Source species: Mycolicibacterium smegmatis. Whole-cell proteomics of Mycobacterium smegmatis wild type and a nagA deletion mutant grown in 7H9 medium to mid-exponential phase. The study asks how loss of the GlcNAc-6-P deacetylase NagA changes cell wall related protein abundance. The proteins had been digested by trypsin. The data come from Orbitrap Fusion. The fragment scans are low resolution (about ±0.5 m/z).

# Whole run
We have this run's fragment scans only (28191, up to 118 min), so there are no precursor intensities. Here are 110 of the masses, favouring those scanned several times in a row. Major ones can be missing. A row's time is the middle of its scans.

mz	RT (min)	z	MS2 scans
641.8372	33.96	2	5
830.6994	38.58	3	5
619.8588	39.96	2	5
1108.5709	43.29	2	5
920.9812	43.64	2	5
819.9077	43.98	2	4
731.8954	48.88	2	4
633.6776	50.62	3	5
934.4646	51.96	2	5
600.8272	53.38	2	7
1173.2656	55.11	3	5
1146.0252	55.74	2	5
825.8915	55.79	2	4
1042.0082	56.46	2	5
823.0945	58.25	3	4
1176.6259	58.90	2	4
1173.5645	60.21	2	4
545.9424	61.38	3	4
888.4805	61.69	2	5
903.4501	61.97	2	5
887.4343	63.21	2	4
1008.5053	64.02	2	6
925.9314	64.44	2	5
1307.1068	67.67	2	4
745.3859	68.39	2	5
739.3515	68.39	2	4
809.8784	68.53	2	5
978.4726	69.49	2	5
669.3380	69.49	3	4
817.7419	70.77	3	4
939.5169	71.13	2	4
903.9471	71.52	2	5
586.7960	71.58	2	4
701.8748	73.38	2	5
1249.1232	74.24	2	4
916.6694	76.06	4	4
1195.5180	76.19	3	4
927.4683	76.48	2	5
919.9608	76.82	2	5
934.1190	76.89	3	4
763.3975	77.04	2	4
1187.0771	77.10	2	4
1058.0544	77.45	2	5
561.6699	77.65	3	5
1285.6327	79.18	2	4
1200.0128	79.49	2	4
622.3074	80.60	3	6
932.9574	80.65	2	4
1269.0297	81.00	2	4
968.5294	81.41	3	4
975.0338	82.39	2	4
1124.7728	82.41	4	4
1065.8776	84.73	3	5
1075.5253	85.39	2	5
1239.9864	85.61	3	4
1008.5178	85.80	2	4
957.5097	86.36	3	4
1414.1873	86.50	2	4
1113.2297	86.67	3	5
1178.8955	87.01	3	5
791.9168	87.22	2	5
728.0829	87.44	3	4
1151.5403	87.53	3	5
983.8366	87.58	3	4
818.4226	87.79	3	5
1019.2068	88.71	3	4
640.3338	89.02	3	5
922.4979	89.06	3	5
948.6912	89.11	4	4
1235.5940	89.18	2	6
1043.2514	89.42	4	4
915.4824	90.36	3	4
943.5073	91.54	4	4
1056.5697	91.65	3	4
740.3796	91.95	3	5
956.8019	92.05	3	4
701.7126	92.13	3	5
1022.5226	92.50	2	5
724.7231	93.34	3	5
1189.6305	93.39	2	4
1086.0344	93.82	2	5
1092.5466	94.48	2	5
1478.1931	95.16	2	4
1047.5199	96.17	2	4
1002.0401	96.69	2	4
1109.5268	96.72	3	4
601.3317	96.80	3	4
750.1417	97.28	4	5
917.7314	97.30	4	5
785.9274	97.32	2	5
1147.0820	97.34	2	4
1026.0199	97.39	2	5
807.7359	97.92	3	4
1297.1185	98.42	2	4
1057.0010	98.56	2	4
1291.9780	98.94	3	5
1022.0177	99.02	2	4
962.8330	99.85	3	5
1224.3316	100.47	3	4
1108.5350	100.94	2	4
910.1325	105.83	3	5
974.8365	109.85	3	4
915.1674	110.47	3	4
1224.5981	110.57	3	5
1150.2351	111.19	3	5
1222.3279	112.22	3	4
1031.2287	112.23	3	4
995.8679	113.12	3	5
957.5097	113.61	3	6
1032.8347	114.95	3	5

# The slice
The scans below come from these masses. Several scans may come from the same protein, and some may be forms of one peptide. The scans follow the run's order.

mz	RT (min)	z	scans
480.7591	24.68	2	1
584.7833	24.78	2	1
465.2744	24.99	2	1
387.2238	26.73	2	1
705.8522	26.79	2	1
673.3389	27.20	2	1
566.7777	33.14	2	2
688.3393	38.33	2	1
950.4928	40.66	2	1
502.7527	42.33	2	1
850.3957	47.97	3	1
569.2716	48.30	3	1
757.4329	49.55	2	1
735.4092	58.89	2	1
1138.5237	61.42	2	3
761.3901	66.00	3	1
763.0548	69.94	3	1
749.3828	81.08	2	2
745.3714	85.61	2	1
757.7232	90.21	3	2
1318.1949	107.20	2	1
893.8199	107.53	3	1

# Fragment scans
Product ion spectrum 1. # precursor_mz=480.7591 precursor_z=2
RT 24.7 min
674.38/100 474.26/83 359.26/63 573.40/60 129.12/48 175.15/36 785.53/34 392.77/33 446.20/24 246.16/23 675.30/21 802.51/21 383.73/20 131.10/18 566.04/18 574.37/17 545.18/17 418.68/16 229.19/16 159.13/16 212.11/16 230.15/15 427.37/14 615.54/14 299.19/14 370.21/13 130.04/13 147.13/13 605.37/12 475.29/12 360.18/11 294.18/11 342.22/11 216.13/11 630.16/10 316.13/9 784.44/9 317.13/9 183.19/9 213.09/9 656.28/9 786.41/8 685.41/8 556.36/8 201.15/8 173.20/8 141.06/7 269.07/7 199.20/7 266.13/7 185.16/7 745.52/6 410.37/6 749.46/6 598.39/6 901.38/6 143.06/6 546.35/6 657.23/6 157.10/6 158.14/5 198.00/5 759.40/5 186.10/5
Candidates:
- ASQTVDIAR | 99%
Fragment assignments:
- a2, 131.10
- b2-H2O, 141.06
- y1-H2O, 157.10
- b2, 159.13
- y1, 175.15
- y2-NH3, 229.19
- y2, 246.16
- b3-H2O, 269.07
- y3-NH3, 342.22
- y3, 359.26
- y3 13C, 360.18
- b4-H2O, 370.21
- y7-H2O^2+, 392.77
- y4, 474.26
- y4 13C, 475.29
- y5-NH3, 556.36
- y5, 573.40
- y5 13C, 574.37
- y6, 674.38
- y6 13C, 675.30
- y7-H2O, 784.44
- y7, 802.51

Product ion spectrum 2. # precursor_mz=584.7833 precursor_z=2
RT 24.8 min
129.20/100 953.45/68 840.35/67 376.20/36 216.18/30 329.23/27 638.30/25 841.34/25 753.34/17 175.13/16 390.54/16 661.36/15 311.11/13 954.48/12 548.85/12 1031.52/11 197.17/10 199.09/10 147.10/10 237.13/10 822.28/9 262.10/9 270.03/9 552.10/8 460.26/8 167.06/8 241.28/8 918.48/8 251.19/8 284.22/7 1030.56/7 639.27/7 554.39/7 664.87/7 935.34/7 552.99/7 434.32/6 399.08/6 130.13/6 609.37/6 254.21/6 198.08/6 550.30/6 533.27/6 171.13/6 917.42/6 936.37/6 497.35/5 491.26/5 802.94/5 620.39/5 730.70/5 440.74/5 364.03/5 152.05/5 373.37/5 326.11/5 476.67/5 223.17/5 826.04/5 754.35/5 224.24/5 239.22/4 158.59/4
Candidates:
- SKLSDFDSNR | 99%
Fragment assignments:
- y1, 175.13
- b2-NH3, 199.09
- b2, 216.18
- b3, 329.23
- y3, 376.20
- y4, 491.26
- y5, 638.30
- y5 13C, 639.27
- b6-NH3, 661.36
- y6, 753.34
- y6 13C, 754.35
- y7-H2O, 822.28
- y7, 840.35
- y7 13C, 841.34
- y8-H2O, 935.34
- y8, 953.45
- y8 13C, 954.48

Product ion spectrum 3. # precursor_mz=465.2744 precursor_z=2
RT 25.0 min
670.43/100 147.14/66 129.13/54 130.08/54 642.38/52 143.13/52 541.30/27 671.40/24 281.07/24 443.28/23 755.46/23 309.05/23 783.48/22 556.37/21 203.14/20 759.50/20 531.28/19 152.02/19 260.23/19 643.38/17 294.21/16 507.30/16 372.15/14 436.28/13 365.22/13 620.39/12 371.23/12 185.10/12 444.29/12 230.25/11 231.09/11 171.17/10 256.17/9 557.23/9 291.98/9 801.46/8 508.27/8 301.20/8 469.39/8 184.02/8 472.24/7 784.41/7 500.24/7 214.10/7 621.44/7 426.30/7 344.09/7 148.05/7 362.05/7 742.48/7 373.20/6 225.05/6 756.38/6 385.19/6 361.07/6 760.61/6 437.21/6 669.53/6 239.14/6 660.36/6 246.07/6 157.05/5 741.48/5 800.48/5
Candidates:
- GIVRDELK | 99%
Fragment assignments:
- y1-H2O, 129.13
- y1-NH3, 130.08
- a2, 143.13
- y1, 147.14
- b2, 171.17
- y2, 260.23
- y3-H2O or y6-H2O^2+, 371.23
- b4, 426.30
- b5, 541.30
- a6 or y5-H2O, 642.38
- y5, 660.36
- b6, 670.43
- b6 13C, 671.40
- y6-H2O, 741.48
- y6-NH3, 742.48
- a7, 755.46
- y6, 759.50
- y6 13C, 760.61
- b7, 783.48
- b7 13C, 784.41

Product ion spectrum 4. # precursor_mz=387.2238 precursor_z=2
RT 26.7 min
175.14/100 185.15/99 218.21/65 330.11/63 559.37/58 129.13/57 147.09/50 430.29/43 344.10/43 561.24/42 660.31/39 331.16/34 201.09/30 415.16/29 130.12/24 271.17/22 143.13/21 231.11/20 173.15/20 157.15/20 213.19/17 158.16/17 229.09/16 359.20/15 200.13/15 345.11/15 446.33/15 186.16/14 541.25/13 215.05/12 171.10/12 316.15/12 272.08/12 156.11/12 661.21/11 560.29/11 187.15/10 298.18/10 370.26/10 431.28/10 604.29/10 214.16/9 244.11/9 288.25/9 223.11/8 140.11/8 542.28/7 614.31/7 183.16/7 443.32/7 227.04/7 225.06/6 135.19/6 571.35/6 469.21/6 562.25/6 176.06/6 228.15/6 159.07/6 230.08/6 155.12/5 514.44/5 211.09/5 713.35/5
Candidates:
- IVDDLAK | 99%
Fragment assignments:
- y1-H2O, 129.13
- y1, 147.09
- a2, 185.15
- y2-H2O, 200.13
- b2, 213.19
- y2, 218.21
- a4, 415.16
- b4, 443.32
- y4, 446.33
- y5, 561.24
- y5 13C, 562.25
- y6, 660.31
- y6 13C, 661.21

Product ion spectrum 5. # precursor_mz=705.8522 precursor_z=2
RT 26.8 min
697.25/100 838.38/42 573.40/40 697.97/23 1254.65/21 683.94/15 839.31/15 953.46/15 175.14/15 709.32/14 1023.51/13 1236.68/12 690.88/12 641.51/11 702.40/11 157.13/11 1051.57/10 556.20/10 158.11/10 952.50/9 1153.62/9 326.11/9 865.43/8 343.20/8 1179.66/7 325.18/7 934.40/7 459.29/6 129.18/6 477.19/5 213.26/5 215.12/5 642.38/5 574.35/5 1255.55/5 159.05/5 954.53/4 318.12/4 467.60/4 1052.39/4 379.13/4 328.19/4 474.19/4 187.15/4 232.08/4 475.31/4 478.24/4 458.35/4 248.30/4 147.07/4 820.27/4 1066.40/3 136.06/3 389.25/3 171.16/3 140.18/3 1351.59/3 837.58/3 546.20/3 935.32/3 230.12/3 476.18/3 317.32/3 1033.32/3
Candidates:
- RTSIDEYSVQGR | 99%
Fragment assignments:
- a1, 129.18
- immonium Y, 136.06
- y1-H2O, 157.13
- y1, 175.14
- y2-NH3, 215.12
- a2, 230.12
- y2, 232.08
- a3, 317.32
- b3-NH3, 328.19
- y3-NH3, 343.20
- b4, 458.35
- y4, 459.29
- b5-NH3, 556.20
- b5, 573.40
- b5 13C, 574.35
- prec-H2O^2+, 697.25
- b6, 702.40
- y6, 709.32
- y7, 838.38
- y7 13C, 839.31
- b7, 865.43
- b8-H2O, 934.40
- b8-H2O 13C, 935.32
- b8, 952.50
- y8, 953.46
- y8 13C, 954.53
- a9, 1023.51
- b9, 1051.57
- b9 13C, 1052.39
- y10, 1153.62
- b10, 1179.66
- b11, 1236.68
- y11, 1254.65
- y11 13C, 1255.55

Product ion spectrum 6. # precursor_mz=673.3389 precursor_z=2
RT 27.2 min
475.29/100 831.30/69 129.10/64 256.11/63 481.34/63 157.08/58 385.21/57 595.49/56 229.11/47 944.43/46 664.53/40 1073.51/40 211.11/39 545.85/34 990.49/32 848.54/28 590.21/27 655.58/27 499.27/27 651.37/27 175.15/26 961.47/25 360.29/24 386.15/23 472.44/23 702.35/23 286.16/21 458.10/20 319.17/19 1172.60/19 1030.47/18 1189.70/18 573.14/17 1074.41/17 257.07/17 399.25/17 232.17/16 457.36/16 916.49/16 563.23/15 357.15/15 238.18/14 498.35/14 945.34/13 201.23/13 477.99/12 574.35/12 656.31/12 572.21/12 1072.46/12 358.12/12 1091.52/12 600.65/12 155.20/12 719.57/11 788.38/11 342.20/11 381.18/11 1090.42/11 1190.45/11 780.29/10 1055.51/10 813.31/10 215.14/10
Candidates:
- GVVEIEEDSRGR | 99%
Fragment assignments:
- a2, 129.10
- b2, 157.08
- y1, 175.15
- y2-NH3, 215.14
- y2, 232.17
- b3-H2O, 238.18
- b3, 256.11
- a4, 357.15
- y6^2+, 360.29
- b4, 385.21
- y4, 475.29
- y8^2+, 481.34
- b5, 498.35
- y9^2+, 545.85
- y5, 590.21
- y10^2+, 595.49
- prec-H2O^2+, 664.53
- y6-NH3, 702.35
- y8-NH3, 944.43
- y8-NH3 13C, 945.34
- y8, 961.47
- y9-H2O, 1072.46
- y9-NH3, 1073.51
- y9-NH3 13C, 1074.41
- y9, 1090.42
- y10-NH3, 1172.60
- y10, 1189.70

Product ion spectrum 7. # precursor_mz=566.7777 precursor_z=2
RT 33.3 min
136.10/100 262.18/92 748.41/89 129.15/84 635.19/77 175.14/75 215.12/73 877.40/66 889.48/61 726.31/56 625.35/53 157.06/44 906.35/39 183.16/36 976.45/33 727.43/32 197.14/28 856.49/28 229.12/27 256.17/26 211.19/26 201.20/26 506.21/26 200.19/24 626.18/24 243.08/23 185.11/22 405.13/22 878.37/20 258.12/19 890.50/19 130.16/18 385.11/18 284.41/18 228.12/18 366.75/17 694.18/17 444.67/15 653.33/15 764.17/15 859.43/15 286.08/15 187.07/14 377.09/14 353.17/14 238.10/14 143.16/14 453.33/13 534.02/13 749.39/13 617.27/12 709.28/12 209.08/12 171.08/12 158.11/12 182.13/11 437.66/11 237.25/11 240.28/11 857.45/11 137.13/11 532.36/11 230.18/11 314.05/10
Against scan 6, the neutral mass is about 213.12 Da lighter. Recurring here: that scan's b2, b3, b4 and y1. Shifted by that mass: that scan's y4 to 262.18 (y2 here), y5 to 377.09 (y3 here), y8 to 748.41 (y6 here), y9 to 877.40 (y7 here), y10 to 976.45 (y8 here).
Candidates:
- GVVEIEEDSR | 99%
Fragment assignments:
- a2, 129.15
- b2, 157.06
- y1, 175.14
- a3, 228.12
- b3-H2O, 238.10
- b3, 256.17
- y2, 262.18
- y3, 377.09
- b4, 385.11
- y4, 506.21
- y5-H2O, 617.27
- y5, 635.19
- y6, 748.41
- y6 13C, 749.39
- y7-H2O, 859.43
- y7, 877.40
- y7 13C, 878.37
- y8, 976.45

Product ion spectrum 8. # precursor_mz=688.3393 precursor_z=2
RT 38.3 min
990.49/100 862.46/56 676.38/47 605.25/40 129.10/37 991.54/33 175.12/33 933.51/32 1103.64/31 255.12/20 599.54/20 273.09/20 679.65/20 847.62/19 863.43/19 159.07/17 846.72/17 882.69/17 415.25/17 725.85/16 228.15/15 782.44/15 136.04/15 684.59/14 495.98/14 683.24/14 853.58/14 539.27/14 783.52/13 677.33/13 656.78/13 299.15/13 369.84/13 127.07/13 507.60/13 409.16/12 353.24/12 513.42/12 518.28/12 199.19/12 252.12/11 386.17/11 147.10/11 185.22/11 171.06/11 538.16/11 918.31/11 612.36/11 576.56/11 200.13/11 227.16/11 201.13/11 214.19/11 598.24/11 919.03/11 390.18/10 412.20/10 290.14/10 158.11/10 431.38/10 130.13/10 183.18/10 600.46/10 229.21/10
Candidates:
- GSQLGAWASQQSR | 99%
Fragment assignments:
- b2-H2O, 127.07
- y1-NH3, 158.11
- immonium W, 159.07
- y1, 175.12
- b3-H2O, 255.12
- b3, 273.09
- b4, 386.17
- y3, 390.18
- a5, 415.25
- y9^2+, 495.98
- y4, 518.28
- y5, 605.25
- y6, 676.38
- y6 13C, 677.33
- prec-H2O^2+, 679.65
- y7, 862.46
- y7 13C, 863.43
- y8, 933.51
- y9, 990.49
- y9 13C, 991.54
- y10, 1103.64

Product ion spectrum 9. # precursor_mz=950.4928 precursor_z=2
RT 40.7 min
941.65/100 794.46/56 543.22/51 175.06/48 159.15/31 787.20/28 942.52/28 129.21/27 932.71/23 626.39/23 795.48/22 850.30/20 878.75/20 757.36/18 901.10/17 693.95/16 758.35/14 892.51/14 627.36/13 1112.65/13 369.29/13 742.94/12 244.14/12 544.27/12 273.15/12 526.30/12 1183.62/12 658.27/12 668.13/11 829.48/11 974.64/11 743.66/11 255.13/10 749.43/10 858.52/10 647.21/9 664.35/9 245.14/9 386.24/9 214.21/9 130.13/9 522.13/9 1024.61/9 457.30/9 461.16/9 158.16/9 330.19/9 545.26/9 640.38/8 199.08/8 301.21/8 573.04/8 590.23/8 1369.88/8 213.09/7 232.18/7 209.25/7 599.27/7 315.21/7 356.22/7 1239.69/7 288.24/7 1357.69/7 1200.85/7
Relative to scan 8, this peptide measures about 524.31 Da heavier. Shared peaks include scan 8's b3, b4 and y1.
Candidates:
- GSQLGAWASQQSRPIASR | 90%
Fragment assignments:
- immonium W, 159.15
- y1, 175.06
- y2-H2O, 244.14
- b3-H2O, 255.13
- b3, 273.15
- y3-H2O, 315.21
- b4-NH3, 369.29
- b4, 386.24
- y5-NH3, 526.30
- y5, 543.22
- y5 13C, 544.27
- y12^2+, 693.95
- b9, 858.52
- y16^2+, 878.75
- prec-H2O^2+, 941.65
- y9-H2O, 1024.61
- y11-NH3 or b12-H2O, 1183.62
- b13, 1357.69

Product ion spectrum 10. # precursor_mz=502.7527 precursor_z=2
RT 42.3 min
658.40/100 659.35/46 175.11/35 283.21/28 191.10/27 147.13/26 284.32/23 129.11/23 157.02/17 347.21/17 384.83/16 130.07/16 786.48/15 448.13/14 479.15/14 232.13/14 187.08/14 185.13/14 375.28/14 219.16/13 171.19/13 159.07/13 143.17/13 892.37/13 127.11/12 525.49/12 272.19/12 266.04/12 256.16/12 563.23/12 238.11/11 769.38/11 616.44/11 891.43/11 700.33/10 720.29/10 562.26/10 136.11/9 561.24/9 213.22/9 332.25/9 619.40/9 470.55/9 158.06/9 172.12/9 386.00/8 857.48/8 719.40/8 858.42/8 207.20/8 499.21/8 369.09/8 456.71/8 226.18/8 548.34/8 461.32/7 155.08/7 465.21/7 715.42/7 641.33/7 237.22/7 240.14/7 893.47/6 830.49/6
Candidates:
- M[Oxidation]AQPWSLR | 99%
Fragment assignments:
- immonium W, 159.07
- y1, 175.11
- a2, 191.10
- b2, 219.16
- b3, 347.21
- y3, 375.28
- y4, 561.24
- y5-NH3, 641.33
- y5, 658.40
- y5 13C, 659.35
- b6-NH3, 700.33
- y6, 786.48
- b7, 830.49
- y7, 857.48

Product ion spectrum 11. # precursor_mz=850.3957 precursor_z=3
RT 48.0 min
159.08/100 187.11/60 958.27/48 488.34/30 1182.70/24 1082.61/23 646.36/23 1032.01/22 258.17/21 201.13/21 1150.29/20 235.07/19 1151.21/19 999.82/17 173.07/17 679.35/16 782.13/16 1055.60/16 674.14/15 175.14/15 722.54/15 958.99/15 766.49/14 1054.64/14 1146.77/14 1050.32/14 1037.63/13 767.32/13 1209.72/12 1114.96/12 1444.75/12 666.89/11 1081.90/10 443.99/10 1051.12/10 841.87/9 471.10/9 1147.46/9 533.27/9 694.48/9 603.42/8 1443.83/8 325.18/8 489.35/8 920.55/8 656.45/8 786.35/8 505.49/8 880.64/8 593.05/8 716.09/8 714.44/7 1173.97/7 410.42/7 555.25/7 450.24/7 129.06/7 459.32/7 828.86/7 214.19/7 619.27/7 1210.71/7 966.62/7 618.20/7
Candidates:
- SVAETM[Oxidation]GNYHPHGDASIYDTLVR | 99%
Fragment assignments:
- a2, 159.08
- y1, 175.14
- b2, 187.11
- b3, 258.17
- y4, 488.34
- y4 13C, 489.35
- y5, 603.42
- y12^2+, 674.14
- y13^2+, 722.54
- y6, 766.49
- y14-H2O^2+, 782.13
- y16-H2O^2+, 920.55
- y17^2+, 958.27
- y8, 966.62
- y9, 1037.63
- b20^2+ or y19^2+, 1081.90
- y20^2+, 1146.77
- y11, 1209.72
- y11 13C, 1210.71
- y13, 1443.83

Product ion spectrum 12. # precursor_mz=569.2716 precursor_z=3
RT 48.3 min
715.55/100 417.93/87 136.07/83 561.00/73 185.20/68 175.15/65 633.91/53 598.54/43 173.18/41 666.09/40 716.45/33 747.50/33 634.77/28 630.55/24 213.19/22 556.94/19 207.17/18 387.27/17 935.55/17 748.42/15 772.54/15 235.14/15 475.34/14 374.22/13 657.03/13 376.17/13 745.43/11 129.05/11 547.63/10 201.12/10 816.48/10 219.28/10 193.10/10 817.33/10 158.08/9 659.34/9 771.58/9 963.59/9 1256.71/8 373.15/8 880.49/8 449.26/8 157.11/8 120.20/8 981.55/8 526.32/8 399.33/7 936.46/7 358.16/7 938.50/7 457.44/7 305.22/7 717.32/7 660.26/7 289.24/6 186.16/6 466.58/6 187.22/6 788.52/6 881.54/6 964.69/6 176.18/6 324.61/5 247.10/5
Candidates:
- VLYAM[Oxidation]YDSGFRPDR | 99%
Fragment assignments:
- immonium F, 120.20
- immonium Y, 136.07
- y1-H2O, 157.11
- y1-NH3, 158.08
- y1, 175.15
- a2, 185.20
- b2, 213.19
- b3-H2O, 358.16
- y6^2+, 374.22
- b3, 376.17
- y3, 387.27
- y7^2+, 417.93
- y8^2+, 475.34
- y4-NH3, 526.32
- y9^2+, 556.94
- y10^2+, 630.55
- y11-H2O^2+, 657.03
- y11^2+, 666.09
- y6 or y12^2+, 747.50
- y7-H2O, 816.48

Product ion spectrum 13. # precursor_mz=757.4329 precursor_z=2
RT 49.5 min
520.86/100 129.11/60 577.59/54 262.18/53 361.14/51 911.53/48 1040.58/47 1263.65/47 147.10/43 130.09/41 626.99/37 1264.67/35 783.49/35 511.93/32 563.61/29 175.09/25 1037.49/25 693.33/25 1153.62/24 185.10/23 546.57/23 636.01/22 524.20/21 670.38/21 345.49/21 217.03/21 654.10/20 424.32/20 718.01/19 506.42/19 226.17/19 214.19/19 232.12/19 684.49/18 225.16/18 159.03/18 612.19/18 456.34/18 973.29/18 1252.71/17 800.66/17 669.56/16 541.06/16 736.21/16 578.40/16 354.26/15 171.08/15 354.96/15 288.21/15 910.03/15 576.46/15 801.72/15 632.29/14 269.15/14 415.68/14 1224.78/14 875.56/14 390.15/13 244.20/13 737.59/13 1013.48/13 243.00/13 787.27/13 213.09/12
Against scan 3, the neutral mass is about 584.32 Da heavier. Recurring here: scan 3's b2, b6, b7 and y1.
Candidates:
- GIVRDELKEIVDK | 99%
Fragment assignments:
- y1-H2O, 129.11
- y1, 147.10
- b2, 171.08
- y2, 262.18
- y3, 361.14
- b8^2+ or y4-H2O, 456.34
- b9^2+, 520.86
- b5-NH3, 524.20
- b10^2+, 577.59
- b11^2+, 626.99
- b6, 670.38
- b12^2+, 684.49
- b7, 783.49
- b8, 911.53
- b9, 1040.58
- b10, 1153.62
- a11, 1224.78
- b11, 1252.71

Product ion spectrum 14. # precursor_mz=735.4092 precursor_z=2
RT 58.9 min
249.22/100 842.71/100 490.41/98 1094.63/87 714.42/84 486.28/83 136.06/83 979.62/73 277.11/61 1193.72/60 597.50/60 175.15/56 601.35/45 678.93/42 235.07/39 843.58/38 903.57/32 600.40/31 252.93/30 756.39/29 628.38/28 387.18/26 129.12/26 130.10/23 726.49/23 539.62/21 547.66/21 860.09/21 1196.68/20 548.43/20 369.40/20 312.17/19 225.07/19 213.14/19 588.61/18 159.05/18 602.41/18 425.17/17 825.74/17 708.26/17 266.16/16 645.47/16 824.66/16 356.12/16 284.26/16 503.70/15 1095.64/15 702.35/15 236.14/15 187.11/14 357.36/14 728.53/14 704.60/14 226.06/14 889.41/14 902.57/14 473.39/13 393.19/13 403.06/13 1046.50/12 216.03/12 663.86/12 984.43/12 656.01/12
Candidates:
- LYVDHQLDVIVR | 99%
Fragment assignments:
- immonium Y, 136.06
- y1, 175.15
- a2, 249.22
- b2, 277.11
- y3, 387.18
- y4, 486.28
- y8^2+, 490.41
- y10^2+, 597.50
- y5, 601.35
- y5 13C, 602.41
- b5, 628.38
- y11^2+, 678.93
- y6, 714.42
- prec-H2O^2+, 726.49
- b6, 756.39
- y7, 842.71
- y7 13C, 843.58
- y8, 979.62
- b8, 984.43
- y9, 1094.63
- y9 13C, 1095.64
- y10, 1193.72
- b10, 1196.68

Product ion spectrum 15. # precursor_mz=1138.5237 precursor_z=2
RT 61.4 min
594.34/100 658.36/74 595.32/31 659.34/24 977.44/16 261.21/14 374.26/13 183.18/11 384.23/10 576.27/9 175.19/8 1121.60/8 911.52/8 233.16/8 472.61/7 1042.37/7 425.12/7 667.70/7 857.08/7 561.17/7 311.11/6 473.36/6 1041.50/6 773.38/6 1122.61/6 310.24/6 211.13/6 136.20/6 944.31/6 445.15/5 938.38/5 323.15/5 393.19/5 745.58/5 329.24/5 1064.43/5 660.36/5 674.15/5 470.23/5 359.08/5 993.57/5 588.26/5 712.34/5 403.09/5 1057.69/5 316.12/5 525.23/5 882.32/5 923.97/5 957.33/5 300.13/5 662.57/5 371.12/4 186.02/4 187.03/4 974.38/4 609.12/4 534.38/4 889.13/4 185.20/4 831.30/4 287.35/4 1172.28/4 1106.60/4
Candidates:
- YPLVDGQGNFGSPGNDPPAAM[Oxidation]R | 99%
Fragment assignments:
- y1, 175.19
- a2, 233.16
- b2, 261.21
- b3, 374.26
- y3, 393.19
- y5, 561.17
- b5, 588.26
- y6, 658.36
- y6 13C, 659.34
- y10, 1041.50

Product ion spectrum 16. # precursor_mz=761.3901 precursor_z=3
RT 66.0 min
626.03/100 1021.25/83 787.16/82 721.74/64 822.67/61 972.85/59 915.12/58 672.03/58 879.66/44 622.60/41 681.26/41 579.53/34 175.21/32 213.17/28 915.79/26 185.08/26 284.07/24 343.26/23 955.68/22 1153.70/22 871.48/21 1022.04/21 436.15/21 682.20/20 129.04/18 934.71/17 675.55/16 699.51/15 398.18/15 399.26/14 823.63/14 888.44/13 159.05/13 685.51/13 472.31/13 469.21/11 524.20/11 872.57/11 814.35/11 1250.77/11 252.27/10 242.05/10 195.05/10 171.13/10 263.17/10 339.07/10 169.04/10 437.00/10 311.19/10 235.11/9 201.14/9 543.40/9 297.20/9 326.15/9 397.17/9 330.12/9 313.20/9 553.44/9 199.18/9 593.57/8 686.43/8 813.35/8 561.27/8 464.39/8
Candidates:
- AGLPDANAMVVGTVDADGRPVTR | 99%
Fragment assignments:
- b2, 129.04
- y1, 175.21
- b3, 242.05
- b4, 339.07
- y6^2+, 343.26
- b5-H2O or y8^2+, 436.15
- y4, 472.31
- y10^2+, 543.40
- y12^2+, 622.60
- y13^2+, 672.03
- y20^3+, 681.26
- y6, 685.51
- y14^2+, 721.74
- y15^2+, 787.16
- a9 or y16-H2O^2+, 813.35
- y16^2+, 822.67
- y8, 871.48
- y8 13C, 872.57
- y17^2+, 879.66
- y18^2+, 915.12
- y19^2+, 972.85
- y20^2+, 1021.25

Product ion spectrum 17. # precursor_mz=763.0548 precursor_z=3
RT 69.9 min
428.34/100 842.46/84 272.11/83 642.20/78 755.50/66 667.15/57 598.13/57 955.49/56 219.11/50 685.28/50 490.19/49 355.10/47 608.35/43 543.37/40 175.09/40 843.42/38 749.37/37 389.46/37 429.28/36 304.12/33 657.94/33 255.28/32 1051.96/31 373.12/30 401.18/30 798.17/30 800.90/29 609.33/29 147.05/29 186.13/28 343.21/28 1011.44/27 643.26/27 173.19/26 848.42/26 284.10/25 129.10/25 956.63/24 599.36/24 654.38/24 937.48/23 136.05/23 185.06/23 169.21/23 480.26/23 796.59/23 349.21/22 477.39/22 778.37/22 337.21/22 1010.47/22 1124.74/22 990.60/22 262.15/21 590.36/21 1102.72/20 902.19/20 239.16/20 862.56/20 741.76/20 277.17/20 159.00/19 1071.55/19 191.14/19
Candidates:
- HTQLQTSFGANM[Oxidation]LSIVDGVPR | 99%
Fragment assignments:
- y1, 175.09
- y3^2+, 186.13
- b2, 239.16
- y2, 272.11
- b3-H2O, 349.21
- b6^2+, 355.10
- y4, 428.34
- y4 13C, 429.28
- b4, 480.26
- y5, 543.37
- b5-H2O, 590.36
- b5, 608.35
- y6, 642.20
- y6 13C, 643.26
- b12-H2O^2+, 657.94
- b12^2+, 667.15
- y7, 755.50
- b7-H2O, 778.37
- y8, 842.46
- y8 13C, 843.42
- y9-H2O, 937.48
- y9, 955.49
- y9 13C, 956.63
- b10, 1071.55
- y10, 1102.72

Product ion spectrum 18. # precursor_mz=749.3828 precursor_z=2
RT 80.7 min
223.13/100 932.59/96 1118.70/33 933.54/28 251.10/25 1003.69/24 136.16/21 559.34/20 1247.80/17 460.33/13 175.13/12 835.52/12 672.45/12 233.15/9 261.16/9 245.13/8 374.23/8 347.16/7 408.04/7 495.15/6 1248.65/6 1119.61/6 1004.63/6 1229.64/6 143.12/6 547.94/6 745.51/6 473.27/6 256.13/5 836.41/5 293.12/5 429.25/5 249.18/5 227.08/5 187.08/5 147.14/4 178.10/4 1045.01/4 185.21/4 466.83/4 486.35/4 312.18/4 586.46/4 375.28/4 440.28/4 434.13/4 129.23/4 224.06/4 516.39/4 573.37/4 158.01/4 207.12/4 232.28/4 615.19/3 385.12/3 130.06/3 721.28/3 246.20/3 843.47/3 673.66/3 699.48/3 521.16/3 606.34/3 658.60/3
Candidates:
- SYEDAPYLVLATR | 99%
Fragment assignments:
- immonium Y, 136.16
- y1-NH3, 158.01
- y1, 175.13
- a2, 223.13
- b2-H2O, 233.15
- b2, 251.10
- y3, 347.16
- y4, 460.33
- y8^2+, 466.83
- b4, 495.15
- y5, 559.34
- y6, 672.45
- y7, 835.52
- y7 13C, 836.41
- y8, 932.59
- y8 13C, 933.54
- y9, 1003.69
- y9 13C, 1004.63
- y10, 1118.70
- y10 13C, 1119.61
- y11-H2O, 1229.64
- y11, 1247.80
- y11 13C, 1248.65

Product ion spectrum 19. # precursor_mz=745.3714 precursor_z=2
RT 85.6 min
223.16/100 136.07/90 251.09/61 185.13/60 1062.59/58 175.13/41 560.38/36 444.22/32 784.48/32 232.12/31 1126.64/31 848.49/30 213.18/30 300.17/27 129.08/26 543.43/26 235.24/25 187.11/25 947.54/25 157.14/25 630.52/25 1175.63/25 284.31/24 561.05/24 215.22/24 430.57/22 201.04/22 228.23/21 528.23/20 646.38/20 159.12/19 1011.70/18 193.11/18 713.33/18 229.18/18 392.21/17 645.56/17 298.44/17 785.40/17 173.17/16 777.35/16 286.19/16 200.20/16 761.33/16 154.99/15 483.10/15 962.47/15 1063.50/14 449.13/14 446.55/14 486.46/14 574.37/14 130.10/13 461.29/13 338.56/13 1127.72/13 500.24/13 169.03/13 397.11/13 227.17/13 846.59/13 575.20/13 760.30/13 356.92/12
Candidates:
- SYIDYAM[Oxidation]SVIVGR | 99%
Fragment assignments:
- immonium Y, 136.07
- y1-H2O, 157.14
- y1, 175.13
- a2, 223.16
- y2, 232.12
- b2, 251.09
- y4, 444.22
- b4-H2O, 461.29
- y5, 543.43
- y6, 630.52
- b6, 713.33
- y7, 777.35
- y8, 848.49
- b8, 947.54
- y9, 1011.70
- y10, 1126.64
- y10 13C, 1127.72

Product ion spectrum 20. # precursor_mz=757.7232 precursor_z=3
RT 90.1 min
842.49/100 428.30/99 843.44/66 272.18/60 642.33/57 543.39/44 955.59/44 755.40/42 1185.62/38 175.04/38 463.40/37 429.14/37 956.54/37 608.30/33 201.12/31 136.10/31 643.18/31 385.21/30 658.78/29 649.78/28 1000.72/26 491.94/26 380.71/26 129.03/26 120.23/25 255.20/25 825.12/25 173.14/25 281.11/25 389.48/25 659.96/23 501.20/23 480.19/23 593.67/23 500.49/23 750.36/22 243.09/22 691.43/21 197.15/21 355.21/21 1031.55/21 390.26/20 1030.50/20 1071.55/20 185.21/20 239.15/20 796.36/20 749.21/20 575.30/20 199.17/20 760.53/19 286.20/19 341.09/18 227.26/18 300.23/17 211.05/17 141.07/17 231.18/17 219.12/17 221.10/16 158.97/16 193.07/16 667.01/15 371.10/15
Against scan 17, the neutral mass is about 15.99 Da lighter. Shared peaks include scan 17's y1, y2, y4, y5, y6, y7, y8 and y9. Shifted by that mass, divided by the ion's charge: that scan's b12^2+ to 658.78.
Candidates:
- HTQLQTSFGANMLSIVDGVPR | 99%
Fragment assignments:
- y1, 175.04
- a2, 211.05
- b2-H2O, 221.10
- b2, 239.15
- y2-NH3, 255.20
- y2, 272.18
- b6^2+, 355.21
- y3, 371.10
- y4, 428.30
- y4 13C, 429.14
- b4, 480.19
- y5, 543.39
- b5, 608.30
- y6, 642.33
- y6 13C, 643.18
- b12-H2O^2+, 649.78
- b12^2+, 658.78
- b6-H2O, 691.43
- y7, 755.40
- b7, 796.36
- y8, 842.49
- y8 13C, 843.44
- y9, 955.59
- b19^2+, 1000.72
- b10, 1071.55
- b11, 1185.62

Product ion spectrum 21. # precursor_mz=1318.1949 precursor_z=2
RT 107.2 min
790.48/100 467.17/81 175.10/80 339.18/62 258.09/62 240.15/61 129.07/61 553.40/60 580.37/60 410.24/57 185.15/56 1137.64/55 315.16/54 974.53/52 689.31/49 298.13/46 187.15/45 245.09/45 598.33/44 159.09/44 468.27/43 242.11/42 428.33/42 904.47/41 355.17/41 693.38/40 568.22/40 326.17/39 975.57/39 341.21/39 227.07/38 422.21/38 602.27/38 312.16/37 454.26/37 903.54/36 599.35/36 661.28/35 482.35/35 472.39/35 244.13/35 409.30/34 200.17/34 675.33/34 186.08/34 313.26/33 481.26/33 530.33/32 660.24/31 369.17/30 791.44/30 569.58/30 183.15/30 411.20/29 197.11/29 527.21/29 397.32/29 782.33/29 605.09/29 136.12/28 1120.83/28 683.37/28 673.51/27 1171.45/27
Candidates:
- GSLVGALIVDDDTELYAITSTGGVIR | 90%
Fragment assignments:
- immonium Y, 136.12
- y1, 175.10
- b3-H2O, 240.15
- b3, 258.09
- b4-H2O, 339.18
- b7-H2O, 580.37
- b7, 598.33
- y6, 602.27
- a8, 683.37
- y7, 689.31
- b8-H2O, 693.38
- y8, 790.48
- y8 13C, 791.44
- y9, 903.54
- y10, 974.53
- y10 13C, 975.57
- y11, 1137.64

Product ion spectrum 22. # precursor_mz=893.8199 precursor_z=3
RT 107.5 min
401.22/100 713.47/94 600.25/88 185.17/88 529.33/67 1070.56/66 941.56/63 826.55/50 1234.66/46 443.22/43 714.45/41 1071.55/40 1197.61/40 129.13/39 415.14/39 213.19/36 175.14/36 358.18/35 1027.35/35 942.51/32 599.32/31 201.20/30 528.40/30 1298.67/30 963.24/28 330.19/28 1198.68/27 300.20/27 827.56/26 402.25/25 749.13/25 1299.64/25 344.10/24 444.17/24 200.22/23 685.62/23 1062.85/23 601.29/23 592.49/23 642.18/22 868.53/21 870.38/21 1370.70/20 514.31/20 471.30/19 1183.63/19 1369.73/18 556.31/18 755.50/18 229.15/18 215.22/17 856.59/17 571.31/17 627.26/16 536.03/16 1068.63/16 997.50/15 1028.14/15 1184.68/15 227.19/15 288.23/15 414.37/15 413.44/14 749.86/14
Candidates:
- IVDDLAKIEAEIADLEDILAKPER | 99%
Fragment assignments:
- y1, 175.14
- a2, 185.17
- y3^2+, 201.20
- b2, 213.19
- a3, 300.20
- y3, 401.22
- y3 13C, 402.25
- b4, 443.22
- y8^2+, 471.30
- y4, 529.33
- y9^2+, 536.03
- b5, 556.31
- y10^2+, 592.49
- b11^2+ or a6, 599.32
- y5, 600.25
- y5 13C, 601.29
- b6, 627.26
- y12^2+, 685.62
- y6, 713.47
- y6 13C, 714.45
- b14^2+, 749.13
- b7, 755.50
- y7, 826.55
- y7 13C, 827.56
- b8, 868.53
- b16^2+, 870.38
- y8, 941.56
- y8 13C, 942.51
- y17^2+, 963.24
- b9, 997.50
- y18^2+, 1027.35
- y19^2+, 1062.85
- b10, 1068.63
- y9, 1070.56
- y9 13C, 1071.55
- y10, 1183.63
- y10 13C, 1184.68
- b11, 1197.61
- b11 13C, 1198.68
- y11, 1298.67
- y11 13C, 1299.64
- y12, 1369.73

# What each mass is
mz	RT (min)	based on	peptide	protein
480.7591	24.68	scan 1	ASQTVDIAR	gyrA
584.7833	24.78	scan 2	SKLSDFDSNR	gyrA
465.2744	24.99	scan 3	GIVRDELK	gyrA
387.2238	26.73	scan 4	IVDDLAK	gyrA
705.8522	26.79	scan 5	RTSIDEYSVQGR	gyrA
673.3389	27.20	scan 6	GVVEIEEDSRGR	gyrA
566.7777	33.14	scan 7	GVVEIEEDSR	gyrA
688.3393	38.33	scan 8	GSQLGAWASQQSR	pdxH
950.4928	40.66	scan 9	GSQLGAWASQQSRPIASR	pdxH
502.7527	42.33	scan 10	M[Oxidation]AQPWSLR	gyrA
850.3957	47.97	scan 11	SVAETM[Oxidation]GNYHPHGDASIYDTLVR	gyrA
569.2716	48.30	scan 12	VLYAM[Oxidation]YDSGFRPDR	gyrA
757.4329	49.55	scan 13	GIVRDELKEIVDK	gyrA
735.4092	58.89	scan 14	LYVDHQLDVIVR	gyrA
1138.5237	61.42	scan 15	YPLVDGQGNFGSPGNDPPAAM[Oxidation]R	gyrA
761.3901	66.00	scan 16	AGLPDANAMVVGTVDADGRPVTR	pdxH
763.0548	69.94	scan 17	HTQLQTSFGANM[Oxidation]LSIVDGVPR	gyrA
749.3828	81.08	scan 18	SYEDAPYLVLATR	gyrA
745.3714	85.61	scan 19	SYIDYAM[Oxidation]SVIVGR	gyrA
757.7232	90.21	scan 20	HTQLQTSFGANMLSIVDGVPR	gyrA
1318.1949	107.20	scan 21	GSLVGALIVDDDTELYAITSTGGVIR	gyrA
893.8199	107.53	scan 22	IVDDLAKIEAEIADLEDILAKPER	gyrA

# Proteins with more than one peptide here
- Scans 1, 2, 3, 4, 5, 6, 7, 10, 11, 12, 13, 14, 15, 17, 18, 19, 20, 21 and 22: 18 peptides of DNA gyrase subunit A (gyrA, P48354). These scans cover residues 28-40, 56-69, 77-129, 256-267, 335-355, 365-376, 411-419, 452-475, 478-490, 617-629, 636-645, 735-746 and 761-786 of its 842 residues.
- Scans 8, 9 and 16: 3 peptides of Pyridoxine/pyridoxamine 5'-phosphate oxidase (pdxH, A0R420). These scans cover residues 60-82 and 151-168 of its 230 residues.